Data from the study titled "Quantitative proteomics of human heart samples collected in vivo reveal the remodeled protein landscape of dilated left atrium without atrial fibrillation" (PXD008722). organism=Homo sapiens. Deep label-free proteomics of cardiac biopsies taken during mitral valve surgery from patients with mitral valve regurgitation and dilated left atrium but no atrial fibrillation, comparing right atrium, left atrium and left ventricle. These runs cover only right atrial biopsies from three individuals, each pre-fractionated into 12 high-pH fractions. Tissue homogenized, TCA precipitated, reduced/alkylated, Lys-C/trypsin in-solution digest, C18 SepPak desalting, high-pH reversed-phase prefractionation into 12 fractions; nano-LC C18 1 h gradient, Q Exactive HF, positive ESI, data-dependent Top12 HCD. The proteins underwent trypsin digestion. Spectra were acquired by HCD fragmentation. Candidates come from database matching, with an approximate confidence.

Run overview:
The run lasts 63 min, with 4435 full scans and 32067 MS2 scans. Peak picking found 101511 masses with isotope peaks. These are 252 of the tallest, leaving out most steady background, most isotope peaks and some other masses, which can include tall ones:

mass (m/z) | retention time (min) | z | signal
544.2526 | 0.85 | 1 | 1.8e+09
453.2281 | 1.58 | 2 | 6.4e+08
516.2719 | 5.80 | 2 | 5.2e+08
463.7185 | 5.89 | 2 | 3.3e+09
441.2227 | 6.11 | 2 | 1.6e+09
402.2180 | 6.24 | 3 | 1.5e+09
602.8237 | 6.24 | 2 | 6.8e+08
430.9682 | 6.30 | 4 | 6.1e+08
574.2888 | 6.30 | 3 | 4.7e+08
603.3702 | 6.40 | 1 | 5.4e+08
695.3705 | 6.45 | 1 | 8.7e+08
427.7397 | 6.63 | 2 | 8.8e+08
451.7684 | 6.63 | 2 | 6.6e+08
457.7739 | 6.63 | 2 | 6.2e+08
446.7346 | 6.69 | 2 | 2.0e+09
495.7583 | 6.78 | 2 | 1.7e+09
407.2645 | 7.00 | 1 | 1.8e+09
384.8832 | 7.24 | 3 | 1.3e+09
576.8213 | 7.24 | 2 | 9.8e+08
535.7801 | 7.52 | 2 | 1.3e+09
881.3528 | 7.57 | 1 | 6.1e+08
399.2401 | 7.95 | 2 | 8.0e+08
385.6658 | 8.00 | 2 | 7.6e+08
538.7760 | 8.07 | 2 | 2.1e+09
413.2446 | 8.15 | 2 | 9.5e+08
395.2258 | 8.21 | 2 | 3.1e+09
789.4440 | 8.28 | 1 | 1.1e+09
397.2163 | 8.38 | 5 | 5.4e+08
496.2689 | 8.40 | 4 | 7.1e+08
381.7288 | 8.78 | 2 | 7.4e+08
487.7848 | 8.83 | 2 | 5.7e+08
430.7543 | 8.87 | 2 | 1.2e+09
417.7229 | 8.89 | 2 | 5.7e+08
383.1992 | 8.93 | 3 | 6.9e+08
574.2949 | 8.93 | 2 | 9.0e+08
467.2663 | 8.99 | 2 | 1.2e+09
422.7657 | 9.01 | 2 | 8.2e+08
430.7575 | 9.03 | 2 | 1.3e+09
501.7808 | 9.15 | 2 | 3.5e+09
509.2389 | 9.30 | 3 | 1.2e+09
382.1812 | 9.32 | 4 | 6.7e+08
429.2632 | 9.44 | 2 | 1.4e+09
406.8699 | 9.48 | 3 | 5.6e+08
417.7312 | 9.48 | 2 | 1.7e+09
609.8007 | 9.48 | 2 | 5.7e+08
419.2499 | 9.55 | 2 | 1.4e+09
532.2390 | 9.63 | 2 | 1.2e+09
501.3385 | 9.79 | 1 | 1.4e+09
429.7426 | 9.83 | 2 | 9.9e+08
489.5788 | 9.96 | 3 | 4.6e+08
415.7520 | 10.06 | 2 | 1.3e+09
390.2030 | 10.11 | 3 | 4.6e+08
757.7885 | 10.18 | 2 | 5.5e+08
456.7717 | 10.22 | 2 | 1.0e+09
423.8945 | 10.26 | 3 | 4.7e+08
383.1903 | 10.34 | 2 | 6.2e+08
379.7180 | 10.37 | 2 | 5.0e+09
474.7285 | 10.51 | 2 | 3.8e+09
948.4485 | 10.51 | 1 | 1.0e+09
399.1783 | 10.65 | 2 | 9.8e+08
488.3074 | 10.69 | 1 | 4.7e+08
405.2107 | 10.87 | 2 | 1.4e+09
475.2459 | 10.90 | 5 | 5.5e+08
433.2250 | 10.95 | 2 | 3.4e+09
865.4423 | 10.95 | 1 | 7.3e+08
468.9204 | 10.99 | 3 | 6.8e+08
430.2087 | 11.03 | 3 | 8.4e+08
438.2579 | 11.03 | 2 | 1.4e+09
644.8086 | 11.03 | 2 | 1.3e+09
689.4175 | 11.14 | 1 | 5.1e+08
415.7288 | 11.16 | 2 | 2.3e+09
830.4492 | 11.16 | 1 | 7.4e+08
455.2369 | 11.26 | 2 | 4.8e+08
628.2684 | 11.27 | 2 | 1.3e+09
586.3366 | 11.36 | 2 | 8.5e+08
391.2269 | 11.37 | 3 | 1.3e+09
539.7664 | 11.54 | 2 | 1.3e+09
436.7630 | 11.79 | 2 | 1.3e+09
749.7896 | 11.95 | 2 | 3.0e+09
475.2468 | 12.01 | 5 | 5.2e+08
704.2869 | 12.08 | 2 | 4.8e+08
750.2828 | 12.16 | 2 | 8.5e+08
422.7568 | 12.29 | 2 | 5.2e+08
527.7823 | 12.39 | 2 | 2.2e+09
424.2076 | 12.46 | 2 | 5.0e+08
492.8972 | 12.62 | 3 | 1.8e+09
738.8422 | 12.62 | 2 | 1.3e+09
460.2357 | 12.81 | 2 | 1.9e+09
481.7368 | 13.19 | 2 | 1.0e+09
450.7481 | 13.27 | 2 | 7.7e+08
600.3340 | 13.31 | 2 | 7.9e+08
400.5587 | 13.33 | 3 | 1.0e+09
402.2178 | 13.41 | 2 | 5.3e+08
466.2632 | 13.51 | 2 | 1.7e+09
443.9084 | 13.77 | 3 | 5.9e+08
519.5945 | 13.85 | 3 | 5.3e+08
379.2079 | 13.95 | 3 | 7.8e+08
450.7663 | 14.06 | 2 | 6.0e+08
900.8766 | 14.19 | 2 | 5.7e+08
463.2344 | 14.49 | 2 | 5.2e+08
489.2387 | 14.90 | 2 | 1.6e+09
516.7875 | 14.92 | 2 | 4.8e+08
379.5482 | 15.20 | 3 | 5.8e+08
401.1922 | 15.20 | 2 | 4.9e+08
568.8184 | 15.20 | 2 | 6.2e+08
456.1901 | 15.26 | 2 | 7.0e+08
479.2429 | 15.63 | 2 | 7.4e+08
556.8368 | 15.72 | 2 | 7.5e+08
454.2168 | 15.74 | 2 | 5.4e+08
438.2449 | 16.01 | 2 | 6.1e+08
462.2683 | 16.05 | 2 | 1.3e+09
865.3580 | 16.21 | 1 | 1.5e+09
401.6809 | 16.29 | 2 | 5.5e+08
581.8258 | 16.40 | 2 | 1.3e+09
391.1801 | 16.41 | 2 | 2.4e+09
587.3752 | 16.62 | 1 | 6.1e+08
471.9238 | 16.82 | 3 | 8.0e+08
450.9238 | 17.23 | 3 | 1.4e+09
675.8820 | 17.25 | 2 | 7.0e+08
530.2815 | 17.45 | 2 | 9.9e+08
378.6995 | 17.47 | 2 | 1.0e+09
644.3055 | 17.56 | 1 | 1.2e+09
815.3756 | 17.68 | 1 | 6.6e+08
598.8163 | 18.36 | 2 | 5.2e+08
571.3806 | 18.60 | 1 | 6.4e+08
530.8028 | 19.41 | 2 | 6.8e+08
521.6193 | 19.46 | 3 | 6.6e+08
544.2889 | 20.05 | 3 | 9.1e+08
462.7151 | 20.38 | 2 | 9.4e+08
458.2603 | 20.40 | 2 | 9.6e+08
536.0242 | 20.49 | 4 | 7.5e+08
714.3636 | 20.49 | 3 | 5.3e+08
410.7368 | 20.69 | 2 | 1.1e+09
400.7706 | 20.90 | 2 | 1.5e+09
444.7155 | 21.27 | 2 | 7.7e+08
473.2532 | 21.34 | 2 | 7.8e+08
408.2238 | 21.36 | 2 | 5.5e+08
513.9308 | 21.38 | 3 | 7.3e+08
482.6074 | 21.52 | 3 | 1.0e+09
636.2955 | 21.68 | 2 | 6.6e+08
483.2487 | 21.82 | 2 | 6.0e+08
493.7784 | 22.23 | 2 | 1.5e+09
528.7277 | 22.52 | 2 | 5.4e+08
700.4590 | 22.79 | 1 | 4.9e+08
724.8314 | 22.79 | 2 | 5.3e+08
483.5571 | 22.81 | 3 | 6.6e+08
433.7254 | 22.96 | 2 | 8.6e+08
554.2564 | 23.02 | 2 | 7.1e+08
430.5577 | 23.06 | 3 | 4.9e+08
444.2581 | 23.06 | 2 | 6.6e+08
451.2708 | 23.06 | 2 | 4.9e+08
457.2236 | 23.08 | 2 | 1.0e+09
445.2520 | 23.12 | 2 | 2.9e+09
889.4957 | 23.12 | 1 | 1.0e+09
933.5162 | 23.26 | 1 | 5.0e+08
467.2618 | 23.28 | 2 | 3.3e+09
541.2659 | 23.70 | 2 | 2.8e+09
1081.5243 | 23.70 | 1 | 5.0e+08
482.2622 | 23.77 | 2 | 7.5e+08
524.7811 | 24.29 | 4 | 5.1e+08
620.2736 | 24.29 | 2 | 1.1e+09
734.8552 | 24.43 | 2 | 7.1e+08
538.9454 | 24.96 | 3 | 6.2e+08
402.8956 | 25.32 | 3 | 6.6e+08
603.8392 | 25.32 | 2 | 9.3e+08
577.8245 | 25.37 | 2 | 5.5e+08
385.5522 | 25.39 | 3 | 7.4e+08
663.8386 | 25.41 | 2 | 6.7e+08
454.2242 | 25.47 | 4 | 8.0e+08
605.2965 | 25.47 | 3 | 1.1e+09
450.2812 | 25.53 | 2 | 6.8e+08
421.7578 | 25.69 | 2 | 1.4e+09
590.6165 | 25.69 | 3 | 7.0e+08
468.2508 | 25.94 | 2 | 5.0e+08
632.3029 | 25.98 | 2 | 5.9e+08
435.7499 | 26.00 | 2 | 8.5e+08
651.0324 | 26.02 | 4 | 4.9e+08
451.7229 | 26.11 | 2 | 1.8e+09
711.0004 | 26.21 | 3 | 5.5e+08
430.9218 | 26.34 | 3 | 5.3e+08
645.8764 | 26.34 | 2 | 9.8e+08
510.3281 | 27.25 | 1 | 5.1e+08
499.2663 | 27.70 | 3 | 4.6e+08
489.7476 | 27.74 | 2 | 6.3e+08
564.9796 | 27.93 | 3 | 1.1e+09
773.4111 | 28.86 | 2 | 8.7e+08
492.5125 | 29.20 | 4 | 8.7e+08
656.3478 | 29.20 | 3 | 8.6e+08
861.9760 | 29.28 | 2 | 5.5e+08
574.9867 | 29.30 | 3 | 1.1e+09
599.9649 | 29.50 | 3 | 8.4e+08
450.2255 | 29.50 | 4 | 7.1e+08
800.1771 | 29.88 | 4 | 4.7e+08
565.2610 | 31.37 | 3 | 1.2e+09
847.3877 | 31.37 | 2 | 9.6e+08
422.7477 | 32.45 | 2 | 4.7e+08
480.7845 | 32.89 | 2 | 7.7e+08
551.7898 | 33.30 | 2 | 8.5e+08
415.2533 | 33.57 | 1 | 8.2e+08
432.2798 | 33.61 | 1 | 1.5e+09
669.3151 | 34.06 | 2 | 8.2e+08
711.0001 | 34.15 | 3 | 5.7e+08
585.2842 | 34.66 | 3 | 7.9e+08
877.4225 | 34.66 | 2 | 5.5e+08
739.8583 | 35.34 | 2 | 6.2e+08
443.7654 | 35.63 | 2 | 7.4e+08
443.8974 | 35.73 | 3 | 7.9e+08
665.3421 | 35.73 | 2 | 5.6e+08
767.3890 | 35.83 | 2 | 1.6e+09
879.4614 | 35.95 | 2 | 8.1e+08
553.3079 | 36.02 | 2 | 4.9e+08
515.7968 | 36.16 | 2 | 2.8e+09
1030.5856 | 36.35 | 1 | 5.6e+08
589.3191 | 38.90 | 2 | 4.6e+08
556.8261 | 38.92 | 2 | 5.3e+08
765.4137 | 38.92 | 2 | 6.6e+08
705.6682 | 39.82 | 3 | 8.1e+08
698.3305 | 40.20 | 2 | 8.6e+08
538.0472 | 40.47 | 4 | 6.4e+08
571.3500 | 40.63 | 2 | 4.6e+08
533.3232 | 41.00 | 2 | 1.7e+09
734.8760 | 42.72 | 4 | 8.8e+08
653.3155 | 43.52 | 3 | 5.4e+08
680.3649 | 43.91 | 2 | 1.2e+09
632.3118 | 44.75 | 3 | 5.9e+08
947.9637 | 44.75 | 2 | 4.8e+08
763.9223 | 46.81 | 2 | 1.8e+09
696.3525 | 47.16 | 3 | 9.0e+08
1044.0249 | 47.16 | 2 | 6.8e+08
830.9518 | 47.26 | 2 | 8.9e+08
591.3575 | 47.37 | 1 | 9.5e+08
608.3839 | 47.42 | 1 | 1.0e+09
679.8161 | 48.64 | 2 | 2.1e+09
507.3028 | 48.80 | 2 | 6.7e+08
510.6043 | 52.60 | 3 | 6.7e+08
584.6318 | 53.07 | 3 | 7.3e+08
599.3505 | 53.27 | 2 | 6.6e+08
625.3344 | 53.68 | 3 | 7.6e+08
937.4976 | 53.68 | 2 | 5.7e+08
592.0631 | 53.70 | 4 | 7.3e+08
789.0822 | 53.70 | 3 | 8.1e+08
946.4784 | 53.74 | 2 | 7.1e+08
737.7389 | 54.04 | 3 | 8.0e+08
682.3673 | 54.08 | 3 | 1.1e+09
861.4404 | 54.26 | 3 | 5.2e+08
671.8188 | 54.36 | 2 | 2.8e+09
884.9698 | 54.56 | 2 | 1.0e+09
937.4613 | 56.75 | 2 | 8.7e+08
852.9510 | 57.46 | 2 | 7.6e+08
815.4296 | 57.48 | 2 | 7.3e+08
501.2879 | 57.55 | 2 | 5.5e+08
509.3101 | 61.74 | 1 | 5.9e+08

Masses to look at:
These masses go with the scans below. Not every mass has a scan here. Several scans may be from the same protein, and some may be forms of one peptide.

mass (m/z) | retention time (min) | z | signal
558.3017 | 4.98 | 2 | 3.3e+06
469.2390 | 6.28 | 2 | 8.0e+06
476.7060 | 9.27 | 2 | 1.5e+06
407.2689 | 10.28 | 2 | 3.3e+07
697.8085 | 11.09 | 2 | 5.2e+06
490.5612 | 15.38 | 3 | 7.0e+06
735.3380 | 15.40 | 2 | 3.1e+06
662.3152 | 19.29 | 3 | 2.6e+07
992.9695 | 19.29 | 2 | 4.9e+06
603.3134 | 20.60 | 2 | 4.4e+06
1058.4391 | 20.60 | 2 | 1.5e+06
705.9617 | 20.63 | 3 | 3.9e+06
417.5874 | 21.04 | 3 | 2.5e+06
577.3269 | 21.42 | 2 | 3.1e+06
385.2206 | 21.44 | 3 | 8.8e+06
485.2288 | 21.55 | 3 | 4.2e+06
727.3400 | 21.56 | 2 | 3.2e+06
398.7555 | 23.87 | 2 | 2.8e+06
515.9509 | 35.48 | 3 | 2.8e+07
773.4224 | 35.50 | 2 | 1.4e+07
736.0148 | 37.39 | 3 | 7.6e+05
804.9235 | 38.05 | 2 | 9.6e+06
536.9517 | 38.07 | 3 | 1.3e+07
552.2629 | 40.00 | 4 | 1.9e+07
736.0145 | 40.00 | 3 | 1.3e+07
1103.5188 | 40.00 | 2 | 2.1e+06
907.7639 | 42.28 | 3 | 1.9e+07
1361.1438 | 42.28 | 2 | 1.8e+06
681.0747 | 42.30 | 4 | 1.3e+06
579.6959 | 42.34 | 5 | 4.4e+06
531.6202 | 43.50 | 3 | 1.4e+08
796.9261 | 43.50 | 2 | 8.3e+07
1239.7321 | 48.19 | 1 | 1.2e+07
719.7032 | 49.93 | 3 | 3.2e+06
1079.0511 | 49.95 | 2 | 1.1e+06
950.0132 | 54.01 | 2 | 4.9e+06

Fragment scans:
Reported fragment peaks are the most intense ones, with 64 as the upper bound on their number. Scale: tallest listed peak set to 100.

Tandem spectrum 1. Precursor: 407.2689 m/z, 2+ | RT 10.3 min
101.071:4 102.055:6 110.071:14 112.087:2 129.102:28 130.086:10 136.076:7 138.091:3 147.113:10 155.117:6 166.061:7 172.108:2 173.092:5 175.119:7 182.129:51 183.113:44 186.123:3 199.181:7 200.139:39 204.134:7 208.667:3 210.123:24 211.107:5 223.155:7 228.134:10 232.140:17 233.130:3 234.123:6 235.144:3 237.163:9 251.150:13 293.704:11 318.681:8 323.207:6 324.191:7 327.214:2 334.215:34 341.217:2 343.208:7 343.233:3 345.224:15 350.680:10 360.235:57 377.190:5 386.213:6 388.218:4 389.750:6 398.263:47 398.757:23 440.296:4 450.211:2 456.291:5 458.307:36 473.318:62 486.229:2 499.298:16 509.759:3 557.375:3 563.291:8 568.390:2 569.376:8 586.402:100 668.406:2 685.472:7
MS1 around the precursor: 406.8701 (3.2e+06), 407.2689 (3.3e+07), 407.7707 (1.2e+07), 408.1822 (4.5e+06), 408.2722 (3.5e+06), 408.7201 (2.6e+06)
Top hit: QVLLGRK, confident
Source protein: Large ribosomal subunit protein uL13 (RPL13A, P40429)
Peak assignments:
a1: 101.071
imm. R-17: 112.087
y1-18: 129.102
y1-17: 130.086
y1: 147.113
a2: 200.139
b2-18: 210.123
b2-17: 211.107
b2: 228.134
y4(2+): 237.163
y5(2+): 293.704
b3-18: 323.207
b3-17: 324.191
LGR internal: 327.214
b6(2+): 334.215
b3: 341.217
y3-17: 343.208
y3: 360.235
precursor-18(2+): 398.263
precursor-17(2+): 398.757
LLGR internal: 440.296
y4-17: 456.291
y4: 473.318
y5-17: 569.376
y5: 586.402
y6: 685.472

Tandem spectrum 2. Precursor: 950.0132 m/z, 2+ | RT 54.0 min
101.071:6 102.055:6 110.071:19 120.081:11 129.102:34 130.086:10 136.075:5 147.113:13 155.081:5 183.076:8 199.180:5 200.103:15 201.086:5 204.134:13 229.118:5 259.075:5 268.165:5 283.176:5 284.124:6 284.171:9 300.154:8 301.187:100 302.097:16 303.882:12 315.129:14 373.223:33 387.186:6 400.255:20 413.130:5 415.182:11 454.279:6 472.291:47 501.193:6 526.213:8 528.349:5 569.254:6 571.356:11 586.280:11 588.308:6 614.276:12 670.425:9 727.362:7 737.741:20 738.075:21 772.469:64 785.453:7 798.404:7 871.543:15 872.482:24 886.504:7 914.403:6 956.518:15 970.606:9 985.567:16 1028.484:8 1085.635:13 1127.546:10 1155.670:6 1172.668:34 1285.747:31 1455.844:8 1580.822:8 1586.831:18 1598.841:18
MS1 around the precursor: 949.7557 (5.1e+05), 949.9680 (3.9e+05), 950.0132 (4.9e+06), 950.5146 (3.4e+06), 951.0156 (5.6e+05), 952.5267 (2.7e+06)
Top hit: AQDEGLLSDVVPFKVPGK, confident
Source protein: Trifunctional enzyme subunit beta, mitochondrial (HADHB, P55084)
Peak assignments:
imm. Q: 101.071
imm. E: 102.055
imm. F: 120.081
y1-18: 129.102
y1-17: 130.086
y1: 147.113
PG internal: 155.081
b2-17: 183.076
b2: 200.103
y2: 204.134
y3-18: 283.176
EGL internal: 300.154
y3: 301.187
DEG internal: 302.097
b3: 315.129
PFK internal: 373.223
y4: 400.255
DEGL internal: 415.182
VPFK internal: 472.291
b5: 501.193
y5: 528.349
a6: 586.280
b6: 614.276
b7: 727.362
y7: 772.469
y8: 871.543
y9: 970.606
b10: 1028.484
y10: 1085.635
b11: 1127.546
y11: 1172.668
y12: 1285.747
y14: 1455.844
b15-18: 1580.822
b15: 1598.841

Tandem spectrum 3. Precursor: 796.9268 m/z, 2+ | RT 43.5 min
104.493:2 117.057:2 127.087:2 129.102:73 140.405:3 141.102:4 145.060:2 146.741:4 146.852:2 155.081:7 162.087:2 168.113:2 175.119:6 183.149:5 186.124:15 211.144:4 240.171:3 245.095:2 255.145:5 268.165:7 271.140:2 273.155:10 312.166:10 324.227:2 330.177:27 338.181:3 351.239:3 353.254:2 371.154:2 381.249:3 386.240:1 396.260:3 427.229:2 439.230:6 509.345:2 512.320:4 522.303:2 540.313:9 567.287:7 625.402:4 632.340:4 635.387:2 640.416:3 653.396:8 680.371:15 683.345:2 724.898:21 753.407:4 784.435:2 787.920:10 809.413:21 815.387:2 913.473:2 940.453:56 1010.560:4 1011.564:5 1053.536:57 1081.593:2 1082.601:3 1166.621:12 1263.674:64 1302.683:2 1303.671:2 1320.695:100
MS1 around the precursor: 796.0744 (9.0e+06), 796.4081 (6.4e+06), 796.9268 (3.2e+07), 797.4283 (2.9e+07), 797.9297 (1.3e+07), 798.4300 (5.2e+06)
Top hit: SGKGPILMELQTYR, confident
Source protein: Pyruvate dehydrogenase E1 component subunit alpha, somatic form, mitochondrial (PDHA1, P08559) (or a close relative)
Peak assignments:
GP-28 internal: 127.087
b2: 145.060
GP internal: 155.081
y1: 175.119
PI-28 internal: 183.149
GK internal: 186.124
PI internal: 211.144
b3-18: 255.145
GPI internal: 268.165
b3: 273.155
b4-18: 312.166
PIL internal: 324.227
b4: 330.177
y2: 338.181
GPIL internal: 381.249
KGPI internal: 396.260
b5: 427.229
y3: 439.230
a6: 512.320
b6-18: 522.303
b6: 540.313
y4: 567.287
a7: 625.402
y10(2+): 632.340
b7-18: 635.387
b7: 653.396
y5: 680.371
y12(2+): 724.898
y13(2+): 753.407
b8: 784.435
precursor-18(2+): 787.920
y6: 809.413
b9: 913.473
y7: 940.453
y8: 1053.536
y9: 1166.621
y10: 1263.674
y11-18: 1302.683
y11-17: 1303.671
y11: 1320.695

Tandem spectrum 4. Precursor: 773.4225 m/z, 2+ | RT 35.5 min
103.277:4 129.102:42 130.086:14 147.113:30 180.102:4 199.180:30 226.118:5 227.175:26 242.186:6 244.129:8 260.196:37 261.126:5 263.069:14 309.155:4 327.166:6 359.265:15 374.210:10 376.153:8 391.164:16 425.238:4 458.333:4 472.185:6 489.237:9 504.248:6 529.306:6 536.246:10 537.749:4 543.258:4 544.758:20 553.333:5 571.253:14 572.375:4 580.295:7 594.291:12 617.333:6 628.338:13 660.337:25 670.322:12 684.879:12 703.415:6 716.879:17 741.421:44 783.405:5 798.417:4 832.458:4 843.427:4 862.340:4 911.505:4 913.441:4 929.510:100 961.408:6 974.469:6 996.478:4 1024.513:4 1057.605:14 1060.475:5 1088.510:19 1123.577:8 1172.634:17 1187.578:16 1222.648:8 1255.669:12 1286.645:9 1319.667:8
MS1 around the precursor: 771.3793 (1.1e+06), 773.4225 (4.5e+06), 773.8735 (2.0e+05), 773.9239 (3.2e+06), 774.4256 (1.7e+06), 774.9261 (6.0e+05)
Top hit: ILM[Oxidation]DKPEMNVVLK, confident
Source protein: Puromycin-sensitive aminopeptidase (NPEPPS, P55786)
Peak assignments:
y1-18: 129.102
y1-17: 130.086
y1: 147.113
a2: 199.180
b2: 227.175
y2-18: 242.186
DK internal: 244.129
y2: 260.196
LM[Oxidation] internal: 261.126
M[Oxidation]D internal: 263.069
y3: 359.265
b3: 374.210
LM[Oxidation]D internal: 376.153
M[Oxidation]DK internal: 391.164
b4-64: 425.238
y4: 458.333
PEMN internal: 472.185
b4: 489.237
LM[Oxidation]DK internal: 504.248
y9(2+): 529.306
b9-17(2+): 536.246
b9(2+): 544.758
b5-64: 553.333
PEMNV internal: 571.253
y5: 572.375
b10(2+): 594.291
b5: 617.333
y11-64(2+): 628.338
y11(2+): 660.337
PEMNVV internal: 670.322
y12-64(2+): 684.879
y6: 703.415
y12(2+): 716.879
precursor-64(2+): 741.421
y7: 832.458
b7: 843.427
y8-18: 911.505
y8: 929.510
b8: 974.469
b9-64: 1024.513
y9: 1057.605
b9: 1088.510
b10-64: 1123.577
y10: 1172.634
b10: 1187.578
b11-64: 1222.648
y11-64: 1255.669
b11: 1286.645
y11: 1319.667

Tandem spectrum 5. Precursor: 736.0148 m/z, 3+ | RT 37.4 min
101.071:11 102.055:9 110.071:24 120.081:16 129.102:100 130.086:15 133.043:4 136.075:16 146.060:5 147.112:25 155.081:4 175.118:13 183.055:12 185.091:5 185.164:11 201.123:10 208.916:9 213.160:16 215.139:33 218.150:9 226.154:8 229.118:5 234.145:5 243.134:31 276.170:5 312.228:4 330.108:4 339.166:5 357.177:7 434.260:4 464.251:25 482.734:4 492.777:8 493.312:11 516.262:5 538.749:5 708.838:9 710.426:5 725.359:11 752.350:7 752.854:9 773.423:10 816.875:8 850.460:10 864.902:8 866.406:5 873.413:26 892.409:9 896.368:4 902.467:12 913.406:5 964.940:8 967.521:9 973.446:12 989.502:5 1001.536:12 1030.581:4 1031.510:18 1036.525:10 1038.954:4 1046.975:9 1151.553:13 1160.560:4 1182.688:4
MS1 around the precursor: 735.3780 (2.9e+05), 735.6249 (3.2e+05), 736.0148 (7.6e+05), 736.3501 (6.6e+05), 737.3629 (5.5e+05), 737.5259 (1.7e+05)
Top hit: IEW[Dioxidation]LESHQDADIEDFKAK, fairly confident
Source protein: Endoplasmic reticulum chaperone BiP (HSPA5, P11021)
Peak assignments:
imm. Q: 101.071
imm. E: 102.055
imm. H: 110.071
imm. F: 120.081
y1-18: 129.102
y1-17: 130.086
y1: 147.112
y2-17: 201.123
a2: 215.139
y2: 218.150
b2: 243.134
y4: 493.312
y12(2+): 708.838
y13(2+): 752.350
y13(2+) isotope: 752.854
y14(2+): 816.875
y7: 850.460
y15-17(2+): 864.902
y15(2+): 873.413
y16-18(2+): 973.446
y9: 1036.525
y17(2+): 1046.975
y10: 1151.553

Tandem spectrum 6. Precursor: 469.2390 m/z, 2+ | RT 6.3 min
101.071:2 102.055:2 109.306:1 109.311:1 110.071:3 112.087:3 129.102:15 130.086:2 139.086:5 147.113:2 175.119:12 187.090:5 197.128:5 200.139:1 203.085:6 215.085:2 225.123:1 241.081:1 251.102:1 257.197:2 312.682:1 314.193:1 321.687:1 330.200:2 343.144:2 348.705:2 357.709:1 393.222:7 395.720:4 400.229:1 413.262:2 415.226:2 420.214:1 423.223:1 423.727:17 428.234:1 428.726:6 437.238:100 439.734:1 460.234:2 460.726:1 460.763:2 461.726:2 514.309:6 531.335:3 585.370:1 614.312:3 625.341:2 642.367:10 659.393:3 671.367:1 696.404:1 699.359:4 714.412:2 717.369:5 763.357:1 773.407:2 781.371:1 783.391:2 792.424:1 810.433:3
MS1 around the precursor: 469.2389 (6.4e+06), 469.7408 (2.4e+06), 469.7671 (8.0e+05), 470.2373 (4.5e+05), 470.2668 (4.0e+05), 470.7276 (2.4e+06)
Top hit: M[Oxidation]MQTVRR, confident
Source protein: Pyruvate dehydrogenase E1 component subunit alpha, somatic form, mitochondrial (PDHA1, P08559)
Peak assignments:
imm. Q: 101.071
imm. R-17: 112.087
y1: 175.119
b2-64: 215.085
y2-17: 314.193
y5-17(2+): 321.687
y5(2+): 330.200
b3-64: 343.144
y6(2+): 395.720
y3-17: 413.262
precursor-64(2+): 437.238
precursor-18(2+): 460.234
precursor-17(2+): 460.726
y4-17: 514.309
y4: 531.335
y5-17: 642.367
y5: 659.393
b6-64: 699.359
b6: 763.357
y6-17: 773.407

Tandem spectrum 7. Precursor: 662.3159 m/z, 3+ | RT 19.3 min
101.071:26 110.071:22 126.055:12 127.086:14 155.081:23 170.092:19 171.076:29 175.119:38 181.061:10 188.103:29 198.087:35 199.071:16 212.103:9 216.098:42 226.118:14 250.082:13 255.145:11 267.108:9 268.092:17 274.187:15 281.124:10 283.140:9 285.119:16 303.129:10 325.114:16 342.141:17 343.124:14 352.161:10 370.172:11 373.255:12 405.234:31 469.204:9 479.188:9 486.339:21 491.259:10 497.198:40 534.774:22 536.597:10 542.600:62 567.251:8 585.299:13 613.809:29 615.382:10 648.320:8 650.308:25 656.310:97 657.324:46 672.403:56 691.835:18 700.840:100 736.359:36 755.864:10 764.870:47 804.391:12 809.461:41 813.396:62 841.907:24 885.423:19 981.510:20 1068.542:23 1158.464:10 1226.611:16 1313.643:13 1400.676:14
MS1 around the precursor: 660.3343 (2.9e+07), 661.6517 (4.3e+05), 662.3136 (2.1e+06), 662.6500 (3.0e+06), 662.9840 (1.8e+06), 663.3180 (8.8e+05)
Top hit: QSSGPGASSGTSGDHGELVVR, confident
Source protein: a variant or close relative of Elongation factor 1-delta (EEF1D, P29692)
Peak assignments:
a1: 101.071
imm. H: 110.071
GP-28 internal: 127.086
GP internal: 155.081
y1: 175.119
a2: 188.103
b2-18: 198.087
b2-17: 199.071
GPG internal: 212.103
b2: 216.098
PGA internal: 226.118
y2: 274.187
GPGA internal: 283.140
b3-18: 285.119
b3: 303.129
b4-18: 342.141
b4-17: 343.124
y3: 373.255
y7(2+): 405.234
y4: 486.339
y9(2+): 491.259
b6-17: 497.198
y10(2+): 534.774
b7-18: 567.251
y11(2+): 585.299
y12(2+): 613.809
y5: 615.382
y13-18(2+): 648.320
precursor-18(3+): 656.310
y13(2+): 657.324
y6: 672.403
y14-18(2+): 691.835
y14(2+): 700.840
y15(2+): 736.359
y16-18(2+): 755.864
y16(2+): 764.870
y17-18(2+): 804.391
y7: 809.461
y17(2+): 813.396
y18(2+): 841.907
y19(2+): 885.423
y9: 981.510
y10: 1068.542
b14-18: 1158.464
y12: 1226.611
y13: 1313.643
y14: 1400.676

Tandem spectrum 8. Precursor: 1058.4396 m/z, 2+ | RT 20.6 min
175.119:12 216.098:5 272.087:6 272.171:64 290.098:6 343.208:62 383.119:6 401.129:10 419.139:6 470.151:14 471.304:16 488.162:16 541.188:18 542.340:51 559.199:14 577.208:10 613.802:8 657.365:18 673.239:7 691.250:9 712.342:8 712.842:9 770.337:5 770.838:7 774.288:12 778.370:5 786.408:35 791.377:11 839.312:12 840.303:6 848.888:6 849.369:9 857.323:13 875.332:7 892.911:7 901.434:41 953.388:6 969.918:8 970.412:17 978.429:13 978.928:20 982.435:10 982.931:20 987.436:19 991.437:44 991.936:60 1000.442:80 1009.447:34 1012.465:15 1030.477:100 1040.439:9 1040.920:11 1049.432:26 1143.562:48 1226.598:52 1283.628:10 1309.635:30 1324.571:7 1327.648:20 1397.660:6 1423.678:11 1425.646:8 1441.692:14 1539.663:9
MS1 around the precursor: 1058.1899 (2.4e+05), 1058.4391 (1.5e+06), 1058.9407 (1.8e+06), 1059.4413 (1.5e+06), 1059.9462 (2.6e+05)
Top hit: ESSDSANTT[Phospho]IEDEDAKAPR, confident
Source protein: Calcium/calmodulin-dependent protein kinase type II subunit beta (CAMK2B, Q13554)
Peak assignments:
y1: 175.119
NT internal: 216.098
SSD-18 internal: 272.087
y2: 272.171
SSD internal: 290.098
y3: 343.208
b4-18: 401.129
b4: 419.139
y4: 471.304
b5-18: 488.162
y5: 542.340
b6-18: 559.199
b6: 577.208
y11-98(2+): 613.802
y6: 657.365
b7-18: 673.239
b7: 691.250
y13(2+): 770.337
y13(2+) isotope: 770.838
b8-18: 774.288
y7: 786.408
y15(2+): 849.369
b9-98: 875.332
y8: 901.434
precursor-98(2+): 1009.447
y9-18: 1012.465
y9: 1030.477
precursor-18(2+): 1049.432
y10: 1143.562
y11-98: 1226.598
y11: 1324.571
y12-98: 1327.648
y13-98: 1441.692
y13: 1539.663

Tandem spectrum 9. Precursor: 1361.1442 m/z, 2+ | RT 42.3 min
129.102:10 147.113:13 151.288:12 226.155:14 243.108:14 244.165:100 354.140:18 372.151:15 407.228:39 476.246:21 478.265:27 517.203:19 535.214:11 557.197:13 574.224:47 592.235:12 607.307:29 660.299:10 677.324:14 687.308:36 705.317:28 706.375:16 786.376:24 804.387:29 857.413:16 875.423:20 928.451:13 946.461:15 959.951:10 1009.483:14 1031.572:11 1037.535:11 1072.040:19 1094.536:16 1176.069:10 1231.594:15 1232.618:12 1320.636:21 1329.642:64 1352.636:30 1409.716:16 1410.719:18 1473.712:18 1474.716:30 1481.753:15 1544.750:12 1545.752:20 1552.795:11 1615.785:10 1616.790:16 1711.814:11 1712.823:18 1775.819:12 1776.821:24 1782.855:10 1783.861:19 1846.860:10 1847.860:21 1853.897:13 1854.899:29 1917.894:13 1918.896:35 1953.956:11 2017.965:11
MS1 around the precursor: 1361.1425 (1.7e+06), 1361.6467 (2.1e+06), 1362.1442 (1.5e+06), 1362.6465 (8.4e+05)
Top hit: EGGQYGLVAAC[Carbamidomethyl]AAGGQGHAM[Oxidation]IVEAYPK, confident
Source protein: Trifunctional enzyme subunit beta, mitochondrial (HADHB, P55084)
Peak assignments:
y1-18: 129.102
y1: 147.113
y2-18: 226.155
GGQ internal: 243.108
y2: 244.165
b4-18: 354.140
b4: 372.151
y3: 407.228
y4: 478.265
b5-18: 517.203
b5: 535.214
b6-18: 574.224
b6: 592.235
y5: 607.307
a7: 677.324
b7-18: 687.308
b7: 705.317
y6: 706.375
b8-18: 786.376
b8: 804.387
b9-18: 857.413
b9: 875.423
b10-18: 928.451
b10: 946.461
y9: 1037.535
precursor-17(2+): 1352.636
y14-64: 1409.716
y14-64 isotope: 1410.719
y14: 1473.712
y14 isotope: 1474.716
y15: 1544.750
y15 isotope: 1545.752
y16: 1615.785
y16 isotope: 1616.790
y17-64: 1711.814
y17-64 isotope: 1712.823
y17: 1775.819
y17 isotope: 1776.821
y18-64: 1782.855
y18-64 isotope: 1783.861
y18: 1846.860
y18 isotope: 1847.860
y19-64: 1853.897
y19-64 isotope: 1854.899
y19: 1917.894

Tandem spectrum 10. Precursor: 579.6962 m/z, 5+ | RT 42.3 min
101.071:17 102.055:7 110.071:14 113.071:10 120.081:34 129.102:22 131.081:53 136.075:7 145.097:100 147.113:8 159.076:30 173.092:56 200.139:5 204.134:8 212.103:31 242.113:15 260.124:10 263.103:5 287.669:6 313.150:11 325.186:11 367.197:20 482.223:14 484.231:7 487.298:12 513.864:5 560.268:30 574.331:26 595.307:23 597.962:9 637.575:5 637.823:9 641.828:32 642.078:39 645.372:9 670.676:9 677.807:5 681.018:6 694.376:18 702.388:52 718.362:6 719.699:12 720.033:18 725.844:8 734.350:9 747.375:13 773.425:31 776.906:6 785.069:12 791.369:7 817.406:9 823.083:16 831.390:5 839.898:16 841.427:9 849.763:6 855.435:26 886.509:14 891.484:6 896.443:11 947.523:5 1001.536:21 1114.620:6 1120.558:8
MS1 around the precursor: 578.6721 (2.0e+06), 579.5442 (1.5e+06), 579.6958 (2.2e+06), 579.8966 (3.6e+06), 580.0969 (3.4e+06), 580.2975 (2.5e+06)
Top hit: TASAPNLAETEKETAEHLDLAGASSRPK, confident
Source protein: Liprin-beta-1 (PPFIBP1, Q86W92)
Peak assignments:
imm. E: 102.055
imm. H: 110.071
y1-18: 129.102
AS-28 internal: 131.081
a2: 145.097
y1: 147.113
AS internal: 159.076
b2: 173.092
PN internal: 212.103
b3-18: 242.113
b3: 260.124
y5(2+): 287.669
b4-18: 313.150
PNL internal: 325.186
y4: 487.298
y5: 574.331
y6: 645.372
y7: 702.388
y21(3+): 747.375
y8: 773.425
y15(2+): 776.906
y22(3+): 785.069
y23(3+): 823.083
y16(2+): 841.427
y9: 886.509
y10: 1001.536
y11: 1114.620
y21(2+): 1120.558

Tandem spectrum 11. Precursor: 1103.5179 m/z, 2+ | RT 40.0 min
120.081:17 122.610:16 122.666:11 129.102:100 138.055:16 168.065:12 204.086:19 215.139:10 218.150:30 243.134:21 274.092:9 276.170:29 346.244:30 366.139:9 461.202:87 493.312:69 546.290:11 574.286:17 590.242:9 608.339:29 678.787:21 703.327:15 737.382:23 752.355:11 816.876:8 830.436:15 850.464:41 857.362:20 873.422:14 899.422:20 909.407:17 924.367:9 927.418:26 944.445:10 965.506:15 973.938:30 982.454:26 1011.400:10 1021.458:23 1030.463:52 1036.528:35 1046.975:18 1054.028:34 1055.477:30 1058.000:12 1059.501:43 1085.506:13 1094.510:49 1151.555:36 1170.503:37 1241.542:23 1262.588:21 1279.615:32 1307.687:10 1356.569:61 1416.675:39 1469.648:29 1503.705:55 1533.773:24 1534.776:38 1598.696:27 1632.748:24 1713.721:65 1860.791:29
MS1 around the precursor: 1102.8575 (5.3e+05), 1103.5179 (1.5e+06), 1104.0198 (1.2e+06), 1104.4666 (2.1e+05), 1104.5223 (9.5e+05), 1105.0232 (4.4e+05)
The same neutral mass as scan 5, in a different charge state, but 3 min later. Recurring here: that scan's y4, y7, y9, y10, y13(2+), y14(2+), y15(2+) and y17(2+).
Top hit: IEW[Dioxidation]LESHQDADIEDFKAK, fairly confident
Source protein: Endoplasmic reticulum chaperone BiP (HSPA5, P11021)
Peak assignments:
imm. F: 120.081
y1-18: 129.102
a2: 215.139
y2: 218.150
b2: 243.134
FK internal: 276.170
y3: 346.244
b3: 461.202
y4: 493.312
a4: 546.290
b4: 574.286
EW[Dioxidation]LE internal: 590.242
y5: 608.339
b11(2+): 678.787
b5: 703.327
y6: 737.382
y13(2+): 752.355
y14(2+): 816.876
y7: 850.464
b14(2+): 857.362
y15(2+): 873.422
a7: 899.422
b7-18: 909.407
b7: 927.418
y16-17(2+): 973.938
y16(2+): 982.454
b17-18(2+): 1021.458
b17(2+): 1030.463
y9: 1036.528
y17(2+): 1046.975
b8: 1055.477
precursor-18(2+): 1094.510
y10: 1151.555
b9: 1170.503
b10: 1241.542
y11-17: 1262.588
y11: 1279.615
b11: 1356.569
y12: 1416.675
b12: 1469.648
y13: 1503.705
b13: 1598.696
y14: 1632.748
b14: 1713.721
b15: 1860.791

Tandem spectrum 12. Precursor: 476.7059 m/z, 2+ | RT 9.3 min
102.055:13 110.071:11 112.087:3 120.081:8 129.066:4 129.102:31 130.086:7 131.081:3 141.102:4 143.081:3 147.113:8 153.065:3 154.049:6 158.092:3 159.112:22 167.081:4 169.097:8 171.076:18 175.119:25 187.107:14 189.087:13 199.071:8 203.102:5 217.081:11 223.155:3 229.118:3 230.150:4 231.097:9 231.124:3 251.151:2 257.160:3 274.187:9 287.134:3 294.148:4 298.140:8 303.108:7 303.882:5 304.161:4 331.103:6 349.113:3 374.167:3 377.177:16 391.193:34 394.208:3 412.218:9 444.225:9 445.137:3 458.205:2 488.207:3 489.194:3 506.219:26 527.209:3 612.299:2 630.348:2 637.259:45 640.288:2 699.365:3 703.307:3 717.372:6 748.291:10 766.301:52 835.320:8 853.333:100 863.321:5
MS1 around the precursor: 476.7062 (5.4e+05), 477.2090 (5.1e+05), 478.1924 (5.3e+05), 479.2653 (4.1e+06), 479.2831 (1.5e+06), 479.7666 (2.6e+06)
Top hit: VSEMDSER, confident
Source protein: Liprin-beta-1 (PPFIBP1, Q86W92)
Peak assignments:
imm. E: 102.055
imm. R-17: 112.087
y1-17: 158.092
a2: 159.112
b2-18: 169.097
y1: 175.119
b2: 187.107
SE-28 internal: 189.087
SE-18 internal: 199.071
SE internal: 217.081
y2-17: 287.134
b3-18: 298.140
y2: 304.161
y3-17: 374.167
y3: 391.193
y4-18: 488.207
y4-17: 489.194
y4: 506.219
y5: 637.259
y6-18: 748.291
y6: 766.301
y7-18: 835.320
y7: 853.333

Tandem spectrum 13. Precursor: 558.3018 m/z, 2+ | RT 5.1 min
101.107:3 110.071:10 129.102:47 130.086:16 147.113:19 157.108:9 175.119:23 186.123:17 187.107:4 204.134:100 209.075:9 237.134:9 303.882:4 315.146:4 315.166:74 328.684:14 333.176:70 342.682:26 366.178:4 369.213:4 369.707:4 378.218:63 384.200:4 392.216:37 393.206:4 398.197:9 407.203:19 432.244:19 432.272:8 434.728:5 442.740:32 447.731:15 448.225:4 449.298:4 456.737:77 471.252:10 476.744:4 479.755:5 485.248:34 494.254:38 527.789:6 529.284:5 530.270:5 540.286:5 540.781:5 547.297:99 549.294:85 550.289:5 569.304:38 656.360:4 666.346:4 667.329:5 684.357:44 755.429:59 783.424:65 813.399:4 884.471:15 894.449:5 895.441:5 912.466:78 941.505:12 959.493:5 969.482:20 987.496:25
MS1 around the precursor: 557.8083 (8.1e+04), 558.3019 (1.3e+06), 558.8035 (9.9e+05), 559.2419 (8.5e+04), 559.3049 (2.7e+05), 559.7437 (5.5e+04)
Top hit: RFKDHVEGK, confident
Source protein: Puromycin-sensitive aminopeptidase (NPEPPS, P55786)
Peak assignments:
imm. K: 101.107
imm. H: 110.071
y1-18: 129.102
y1-17: 130.086
y1: 147.113
y2-18: 186.123
y2-17: 187.107
y2: 204.134
HV internal: 237.134
y3-18: 315.166
y3: 333.176
b5(2+): 342.682
HVE internal: 366.178
b6(2+): 392.216
y4: 432.244
b3: 432.272
b7-18(2+): 447.731
b7-17(2+): 448.225
b7(2+): 456.737
b8(2+): 485.248
b4-18: 529.284
b4-17: 530.270
b4: 547.297
precursor-18(2+): 549.294
y5: 569.304
a5: 656.360
b5-18: 666.346
b5-17: 667.329
b5: 684.357
a6: 755.429
b6: 783.424
a7: 884.471
b7-18: 894.449
b7-17: 895.441
b7: 912.466
y8: 959.493
b8: 969.482

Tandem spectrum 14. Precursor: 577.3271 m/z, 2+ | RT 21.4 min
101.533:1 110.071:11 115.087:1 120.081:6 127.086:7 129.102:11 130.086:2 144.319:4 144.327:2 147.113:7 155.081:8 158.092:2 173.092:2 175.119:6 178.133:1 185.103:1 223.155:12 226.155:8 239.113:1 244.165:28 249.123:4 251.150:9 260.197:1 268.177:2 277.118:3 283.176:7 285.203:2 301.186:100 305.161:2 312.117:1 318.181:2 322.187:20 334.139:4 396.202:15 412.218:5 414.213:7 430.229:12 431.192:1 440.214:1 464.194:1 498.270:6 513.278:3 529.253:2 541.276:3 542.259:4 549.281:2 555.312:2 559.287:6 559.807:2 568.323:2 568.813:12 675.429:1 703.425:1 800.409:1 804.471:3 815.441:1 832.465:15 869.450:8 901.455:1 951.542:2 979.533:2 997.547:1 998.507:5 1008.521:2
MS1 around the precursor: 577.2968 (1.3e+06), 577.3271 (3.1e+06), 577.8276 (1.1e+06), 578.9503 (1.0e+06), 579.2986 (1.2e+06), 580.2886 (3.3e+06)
Top hit: KRGTFIEFR, confident
Source protein: Phosphomannomutase 2 (PMM2, O15305) (or a close relative)
Peak assignments:
imm. F: 120.081
y1-17: 158.092
y1: 175.119
b2-17: 268.177
b2: 285.203
y2-17: 305.161
y2: 322.187
y8(2+): 513.278
precursor-18(2+): 568.323
precursor-17(2+): 568.813
a6: 675.429
b6: 703.425
a7: 804.471
b7-17: 815.441
b7: 832.465
y7: 869.450
a8: 951.542
b8: 979.533
y8-17: 1008.521

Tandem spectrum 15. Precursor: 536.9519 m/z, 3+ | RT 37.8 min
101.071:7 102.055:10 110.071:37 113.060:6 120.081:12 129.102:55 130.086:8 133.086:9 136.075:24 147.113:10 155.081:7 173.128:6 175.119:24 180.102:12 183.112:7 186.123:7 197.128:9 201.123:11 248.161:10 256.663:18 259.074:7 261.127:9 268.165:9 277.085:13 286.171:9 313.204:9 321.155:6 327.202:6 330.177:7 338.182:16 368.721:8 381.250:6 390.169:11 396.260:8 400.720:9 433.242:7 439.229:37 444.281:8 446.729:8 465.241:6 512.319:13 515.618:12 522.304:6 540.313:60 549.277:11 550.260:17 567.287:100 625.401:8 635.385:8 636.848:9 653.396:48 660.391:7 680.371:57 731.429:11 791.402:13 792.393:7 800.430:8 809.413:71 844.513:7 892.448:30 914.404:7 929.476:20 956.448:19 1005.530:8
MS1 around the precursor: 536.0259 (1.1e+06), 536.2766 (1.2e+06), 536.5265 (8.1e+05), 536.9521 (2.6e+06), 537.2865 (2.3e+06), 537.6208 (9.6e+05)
Compared with scan 3, the neutral mass is about 15.99 Da heavier. The peaks in common include scan 3's b6, b7, y1, y2, y3, y4, y5 and y6. Shifted by that mass: that scan's b8 to 800.430, b9 to 929.476, y7 to 956.448.
Top hit: SGKGPILM[Oxidation]ELQTYR, confident
Source protein: Pyruvate dehydrogenase E1 component subunit alpha, somatic form, mitochondrial (PDHA1, P08559) (or a close relative)
Peak assignments:
imm. Q: 101.071
imm. E: 102.055
imm. Y: 136.075
GP internal: 155.081
y1: 175.119
GK internal: 186.123
M[Oxidation]E-18 internal: 259.074
LM[Oxidation] internal: 261.127
GPI internal: 268.165
M[Oxidation]E internal: 277.085
y2-17: 321.155
b7(2+): 327.202
b4: 330.177
y2: 338.182
GPIL internal: 381.250
LM[Oxidation]E internal: 390.169
KGPI internal: 396.260
b8(2+): 400.720
y3: 439.229
b9(2+): 465.241
a6: 512.319
precursor-64(3+): 515.618
b6-18: 522.304
b6: 540.313
y4-18: 549.277
y4-17: 550.260
y4: 567.287
a7: 625.401
b7-18: 635.385
b7: 653.396
y5: 680.371
y6-18: 791.402
y6-17: 792.393
b8: 800.430
y6: 809.413
y7-64: 892.448
b9: 929.476
y7: 956.448
y8-64: 1005.530

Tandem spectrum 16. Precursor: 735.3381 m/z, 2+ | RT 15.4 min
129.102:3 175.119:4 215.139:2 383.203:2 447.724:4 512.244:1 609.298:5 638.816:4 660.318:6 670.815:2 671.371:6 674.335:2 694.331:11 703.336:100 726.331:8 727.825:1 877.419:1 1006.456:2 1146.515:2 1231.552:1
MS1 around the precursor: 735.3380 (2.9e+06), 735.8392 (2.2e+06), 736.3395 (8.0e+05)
Top hit: ELGM[Oxidation]EERPYSSR, confident
Source protein: ADP-ribosylhydrolase ARH3 (ADPRS, Q9NX46)
Peak assignments:
y1: 175.119
a2: 215.139
y6(2+): 383.203
y7(2+): 447.724
y4: 512.244
y5: 609.298
y11-64(2+): 638.816
y11(2+): 670.815
precursor-64(2+): 703.336
precursor-18(2+): 726.331
y7-17: 877.419
y8-17: 1006.456
b11-64: 1231.552

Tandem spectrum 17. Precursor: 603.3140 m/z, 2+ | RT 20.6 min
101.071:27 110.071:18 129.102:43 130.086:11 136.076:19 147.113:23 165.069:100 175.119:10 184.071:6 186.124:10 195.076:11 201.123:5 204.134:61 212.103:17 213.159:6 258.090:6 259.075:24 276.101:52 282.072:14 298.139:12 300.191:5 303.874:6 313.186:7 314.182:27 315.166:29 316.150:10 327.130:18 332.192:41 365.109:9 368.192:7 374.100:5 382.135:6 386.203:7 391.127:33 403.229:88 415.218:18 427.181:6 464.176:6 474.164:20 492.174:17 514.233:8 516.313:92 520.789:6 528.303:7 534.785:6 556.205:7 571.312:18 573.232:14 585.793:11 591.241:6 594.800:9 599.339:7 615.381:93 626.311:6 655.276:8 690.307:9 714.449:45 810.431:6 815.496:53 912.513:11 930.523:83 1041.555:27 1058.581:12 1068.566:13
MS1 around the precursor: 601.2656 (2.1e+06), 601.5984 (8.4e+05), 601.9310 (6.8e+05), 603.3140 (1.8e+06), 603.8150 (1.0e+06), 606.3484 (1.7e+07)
Top hit: M[Oxidation]QDTVVLAQGK, confident
Source protein: Liprin-beta-1 (PPFIBP1, Q86W92)
Peak assignments:
imm. Q: 101.071
y1-18: 129.102
y1-17: 130.086
y1: 147.113
y2-18: 186.124
TV internal: 201.123
y2: 204.134
b2-64: 212.103
VL internal: 213.159
b2-18: 258.090
b2-17: 259.075
b2: 276.101
DTV-18 internal: 298.139
TVV internal: 300.191
LAQ internal: 313.186
y3-18: 314.182
y3-17: 315.166
DTV internal: 316.150
b3-64: 327.130
y3: 332.192
b3-17: 374.100
y4-17: 386.203
b3: 391.127
y4: 403.229
DTVV internal: 415.218
a4: 464.176
b4-18: 474.164
b4: 492.174
y5: 516.313
y10-18(2+): 520.789
precursor-64(2+): 571.312
b5-18: 573.232
b5: 591.241
precursor-17(2+): 594.800
y6: 615.381
b6-64: 626.311
b6: 690.307
y7: 714.449
b8-64: 810.431
y8: 815.496
y9-18: 912.513
y9: 930.523
y10-17: 1041.555
y10: 1058.581

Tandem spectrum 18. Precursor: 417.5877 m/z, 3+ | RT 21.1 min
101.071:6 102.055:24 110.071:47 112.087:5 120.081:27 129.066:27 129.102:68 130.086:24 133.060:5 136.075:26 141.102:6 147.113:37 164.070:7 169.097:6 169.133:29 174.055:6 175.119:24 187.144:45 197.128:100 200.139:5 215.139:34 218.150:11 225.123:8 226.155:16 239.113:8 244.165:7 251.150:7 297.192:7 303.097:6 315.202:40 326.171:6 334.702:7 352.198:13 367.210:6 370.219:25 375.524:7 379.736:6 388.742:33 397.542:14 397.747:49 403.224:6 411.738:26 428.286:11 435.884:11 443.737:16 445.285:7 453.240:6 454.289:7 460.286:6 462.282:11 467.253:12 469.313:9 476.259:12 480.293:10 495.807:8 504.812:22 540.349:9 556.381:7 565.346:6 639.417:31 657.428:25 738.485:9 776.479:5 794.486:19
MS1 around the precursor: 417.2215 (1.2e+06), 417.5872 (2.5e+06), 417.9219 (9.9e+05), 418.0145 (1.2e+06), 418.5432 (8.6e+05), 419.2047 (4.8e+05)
Top hit: EITIHTKLPAK, confident
Source protein: Podocalyxin (PODXL, O00592)
Peak assignments:
a1: 102.055
imm. H: 110.071
y1-18: 129.102
y1-17: 130.086
PA-28 internal: 141.102
y1: 147.113
PA internal: 169.097
y2-18: 200.139
a2: 215.139
y2: 218.150
b2-18: 225.123
HT internal: 239.113
IH internal: 251.150
y3-18: 297.192
y3: 315.202
b3-18: 326.171
TIH internal: 352.198
HTK internal: 367.210
y7-18(2+): 388.742
y7(2+): 397.747
y4: 428.286
y8-18(2+): 445.285
y8(2+): 454.289
IHTK internal: 480.293
y9-18(2+): 495.807
y9(2+): 504.812
y5: 556.381
y6-18: 639.417
y6: 657.428
y7-18: 776.479
y7: 794.486

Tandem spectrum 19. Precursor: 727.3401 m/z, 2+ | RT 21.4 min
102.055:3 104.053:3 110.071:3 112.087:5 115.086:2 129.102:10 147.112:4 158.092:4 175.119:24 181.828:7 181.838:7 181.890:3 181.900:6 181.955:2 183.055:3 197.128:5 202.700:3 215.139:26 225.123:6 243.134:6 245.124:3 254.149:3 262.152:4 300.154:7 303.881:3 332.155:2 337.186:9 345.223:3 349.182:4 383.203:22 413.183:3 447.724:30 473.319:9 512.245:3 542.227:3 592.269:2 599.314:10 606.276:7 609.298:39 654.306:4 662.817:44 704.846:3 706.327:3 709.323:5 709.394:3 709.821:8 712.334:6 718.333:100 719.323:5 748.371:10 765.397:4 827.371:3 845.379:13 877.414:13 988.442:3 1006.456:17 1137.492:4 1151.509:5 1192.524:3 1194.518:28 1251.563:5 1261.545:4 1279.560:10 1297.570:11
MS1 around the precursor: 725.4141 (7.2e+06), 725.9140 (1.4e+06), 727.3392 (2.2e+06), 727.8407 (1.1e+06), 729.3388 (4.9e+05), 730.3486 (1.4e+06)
Relative to scan 16, the neutral mass is about 16.00 Da lighter. Shared peaks include scan 16's y1, y4, y5, y6(2+) and y7(2+). Moved by the same mass, divided by the ion's charge: that scan's y11(2+) to 662.817.
Top hit: ELGMEERPYSSR, confident
Source protein: ADP-ribosylhydrolase ARH3 (ADPRS, Q9NX46)
Peak assignments:
a1: 102.055
imm. M: 104.053
imm. R-17: 112.087
y1-17: 158.092
y1: 175.119
a2: 215.139
b2-18: 225.123
b2: 243.134
y2-17: 245.124
y2: 262.152
b3: 300.154
y3-17: 332.155
y3: 349.182
y6(2+): 383.203
b4-18: 413.183
y7(2+): 447.724
y4: 512.245
b5-18: 542.227
y5-17: 592.269
y10(2+): 606.276
y5: 609.298
y11-17(2+): 654.306
y11(2+): 662.817
precursor-18(2+): 718.333
y6-17: 748.371
y6: 765.397
b7-18: 827.371
b7: 845.379
y7-17: 877.414
y8-17: 1006.456
y9-17: 1137.492
b10: 1192.524
y10-17: 1194.518
a11: 1251.563
b11-18: 1261.545
b11: 1279.560

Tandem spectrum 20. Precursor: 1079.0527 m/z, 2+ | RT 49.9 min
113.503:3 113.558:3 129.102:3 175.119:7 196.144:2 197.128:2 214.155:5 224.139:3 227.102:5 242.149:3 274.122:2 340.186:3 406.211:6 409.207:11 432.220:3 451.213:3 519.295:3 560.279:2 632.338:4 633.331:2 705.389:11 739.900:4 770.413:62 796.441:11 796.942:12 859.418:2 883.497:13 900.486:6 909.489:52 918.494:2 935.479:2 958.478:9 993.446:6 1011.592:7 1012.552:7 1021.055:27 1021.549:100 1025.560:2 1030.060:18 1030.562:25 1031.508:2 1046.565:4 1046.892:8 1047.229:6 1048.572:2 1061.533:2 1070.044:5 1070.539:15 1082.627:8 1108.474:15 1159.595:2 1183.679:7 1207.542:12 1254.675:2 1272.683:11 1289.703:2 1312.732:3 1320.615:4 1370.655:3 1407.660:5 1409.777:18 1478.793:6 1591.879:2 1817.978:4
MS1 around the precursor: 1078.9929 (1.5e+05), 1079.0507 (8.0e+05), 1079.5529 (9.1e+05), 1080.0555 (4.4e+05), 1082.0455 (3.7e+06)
Top hit: QLPELS[Phospho]PETAKIPLQQER, confident
Source protein: Isoform 10 of Sorbin and SH3 domain-containing protein 2 (SORBS2, O94875-10)
Peak assignments:
y1: 175.119
a2: 214.155
b2-18: 224.139
PE internal: 227.102
b2: 242.149
LPE internal: 340.186
y3: 432.220
b4-17: 451.213
y4: 560.279
y12(2+): 705.389
y13-98(2+): 739.900
y6: 770.413
y14-98(2+): 796.441
y14-98(2+) isotope: 796.942
y7: 883.497
y16-98(2+): 909.489
y16(2+): 958.478
y8: 1011.592
precursor-98(2+): 1030.060
precursor-98(2+) isotope: 1030.562
precursor-18(2+): 1070.044
precursor-17(2+): 1070.539
y9: 1082.627
y10: 1183.679
b12-98: 1289.703
y11: 1312.732
b12-17: 1370.655
y12: 1409.777
y13-98: 1478.793
y14-98: 1591.879
y16-98: 1817.978

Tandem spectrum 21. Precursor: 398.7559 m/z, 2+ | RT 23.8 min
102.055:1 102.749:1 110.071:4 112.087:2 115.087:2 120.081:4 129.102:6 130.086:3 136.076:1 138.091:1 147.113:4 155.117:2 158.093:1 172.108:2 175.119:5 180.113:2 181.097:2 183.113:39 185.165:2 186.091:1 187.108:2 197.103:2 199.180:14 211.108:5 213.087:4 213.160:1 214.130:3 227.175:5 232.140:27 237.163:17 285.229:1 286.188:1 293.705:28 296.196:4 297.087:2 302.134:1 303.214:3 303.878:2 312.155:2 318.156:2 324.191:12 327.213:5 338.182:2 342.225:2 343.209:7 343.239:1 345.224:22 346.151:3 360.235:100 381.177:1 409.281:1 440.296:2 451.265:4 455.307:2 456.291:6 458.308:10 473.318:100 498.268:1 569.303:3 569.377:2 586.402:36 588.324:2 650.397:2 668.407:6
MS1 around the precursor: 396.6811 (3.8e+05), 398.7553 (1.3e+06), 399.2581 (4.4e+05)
Against scan 1, this peptide measures about 17.03 Da lighter. Recurring here: that scan's y1, y3, y4, y4(2+), y5 and y5(2+). Shifted by that mass: scan 1's b2 to 211.108, b3 to 324.191.
Top hit: [Gln->pyro-Glu]-QVLLGRK, confident
Source protein: Large ribosomal subunit protein uL13 (RPL13A, P40429)
Peak assignments:
imm. R-17: 112.087
y1-18: 129.102
y1-17: 130.086
y1: 147.113
a2: 183.113
VL-28 internal: 185.165
LL-28 internal: 199.180
b2: 211.108
VL internal: 213.160
GR internal: 214.130
LL internal: 227.175
y4(2+): 237.163
y2-17: 286.188
y5(2+): 293.705
a3: 296.196
y2: 303.214
b3: 324.191
LGR internal: 327.213
y3-18: 342.225
y3-17: 343.209
y6(2+): 343.239
y3: 360.235
LLGR internal: 440.296
y4-18: 455.307
y4-17: 456.291
y4: 473.318
y5-17: 569.377
y5: 586.402
b6: 650.397

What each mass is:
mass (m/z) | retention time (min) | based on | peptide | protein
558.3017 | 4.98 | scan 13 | RFKDHVEGK | NPEPPS
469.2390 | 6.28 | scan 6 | M[Oxidation]MQTVRR | PDHA1
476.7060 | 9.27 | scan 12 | VSEMDSER | PPFIBP1
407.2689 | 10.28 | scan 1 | QVLLGRK | RPL13A
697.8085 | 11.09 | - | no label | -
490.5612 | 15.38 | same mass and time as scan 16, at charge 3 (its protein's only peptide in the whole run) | ELGM[Oxidation]EERPYSSR | ADPRS (rests on one peptide)
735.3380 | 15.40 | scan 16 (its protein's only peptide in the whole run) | ELGM[Oxidation]EERPYSSR | ADPRS (rests on one peptide)
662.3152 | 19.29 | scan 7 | QSSGPGASSGTSGDHGELVVR | a variant or close relative of EEF1D
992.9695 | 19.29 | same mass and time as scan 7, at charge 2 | QSSGPGASSGTSGDHGELVVR | a variant or close relative of EEF1D
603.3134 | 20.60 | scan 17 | M[Oxidation]QDTVVLAQGK | PPFIBP1
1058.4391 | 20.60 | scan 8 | ESSDSANTT[Phospho]IEDEDAKAPR | CAMK2B
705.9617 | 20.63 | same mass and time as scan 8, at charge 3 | ESSDSANTT[Phospho]IEDEDAKAPR | CAMK2B
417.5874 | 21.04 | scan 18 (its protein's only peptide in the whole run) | EITIHTKLPAK | PODXL (rests on one peptide)
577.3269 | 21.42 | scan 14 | KRGTFIEFR | PMM2 (or a close relative)
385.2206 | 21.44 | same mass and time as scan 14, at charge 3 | KRGTFIEFR | PMM2 (or a close relative)
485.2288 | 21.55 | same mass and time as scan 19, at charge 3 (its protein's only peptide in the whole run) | ELGMEERPYSSR | ADPRS (rests on one peptide)
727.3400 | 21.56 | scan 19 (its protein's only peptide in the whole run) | ELGMEERPYSSR | ADPRS (rests on one peptide)
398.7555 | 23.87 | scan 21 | [Gln->pyro-Glu]-QVLLGRK | RPL13A
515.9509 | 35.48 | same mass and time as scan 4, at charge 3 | ILM[Oxidation]DKPEMNVVLK | NPEPPS
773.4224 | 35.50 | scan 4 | ILM[Oxidation]DKPEMNVVLK | NPEPPS
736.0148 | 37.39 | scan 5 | IEW[Dioxidation]LESHQDADIEDFKAK | HSPA5
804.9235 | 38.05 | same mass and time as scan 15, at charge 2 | SGKGPILM[Oxidation]ELQTYR | PDHA1 (or a close relative)
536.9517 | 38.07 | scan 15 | SGKGPILM[Oxidation]ELQTYR | PDHA1 (or a close relative)
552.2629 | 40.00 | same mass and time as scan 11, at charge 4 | IEW[Dioxidation]LESHQDADIEDFKAK | HSPA5
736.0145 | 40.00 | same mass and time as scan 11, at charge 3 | IEW[Dioxidation]LESHQDADIEDFKAK | HSPA5
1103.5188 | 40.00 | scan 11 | IEW[Dioxidation]LESHQDADIEDFKAK | HSPA5
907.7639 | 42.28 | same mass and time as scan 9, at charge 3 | EGGQYGLVAAC[Carbamidomethyl]AAGGQGHAM[Oxidation]IVEAYPK | HADHB
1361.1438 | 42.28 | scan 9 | EGGQYGLVAAC[Carbamidomethyl]AAGGQGHAM[Oxidation]IVEAYPK | HADHB
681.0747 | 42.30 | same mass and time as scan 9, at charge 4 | EGGQYGLVAAC[Carbamidomethyl]AAGGQGHAM[Oxidation]IVEAYPK | HADHB
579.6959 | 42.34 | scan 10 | TASAPNLAETEKETAEHLDLAGASSRPK | PPFIBP1
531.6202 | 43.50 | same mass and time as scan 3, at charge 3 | SGKGPILMELQTYR | PDHA1 (or a close relative)
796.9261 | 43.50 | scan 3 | SGKGPILMELQTYR | PDHA1 (or a close relative)
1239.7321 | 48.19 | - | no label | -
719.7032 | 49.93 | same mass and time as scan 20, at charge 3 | QLPELS[Phospho]PETAKIPLQQER | SORBS2
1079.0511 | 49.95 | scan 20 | QLPELS[Phospho]PETAKIPLQQER | SORBS2
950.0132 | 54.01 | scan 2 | AQDEGLLSDVVPFKVPGK | HADHB

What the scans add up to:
- Scans 2 and 9: 2 peptides of Trifunctional enzyme subunit beta, mitochondrial (HADHB, P55084). These scans cover residues 255-272 and 448-474 of its 474 residues.
- Scans 3, 6 and 15: 2 peptides of Pyruvate dehydrogenase E1 component subunit alpha, somatic form, mitochondrial (PDHA1, P08559). These scans cover residues 67-73 and 275-288 of its 390 residues. 1 of the peptides could also come from a close relative.
- Scans 4 and 13: 2 peptides of Puromycin-sensitive aminopeptidase (NPEPPS, P55786). These scans cover residues 559-571 and 728-736 of its 919 residues.
- Scans 10, 12 and 17: 3 peptides of Liprin-beta-1 (PPFIBP1, Q86W92). These scans cover residues 214-221, 339-349 and 538-565 of its 1011 residues.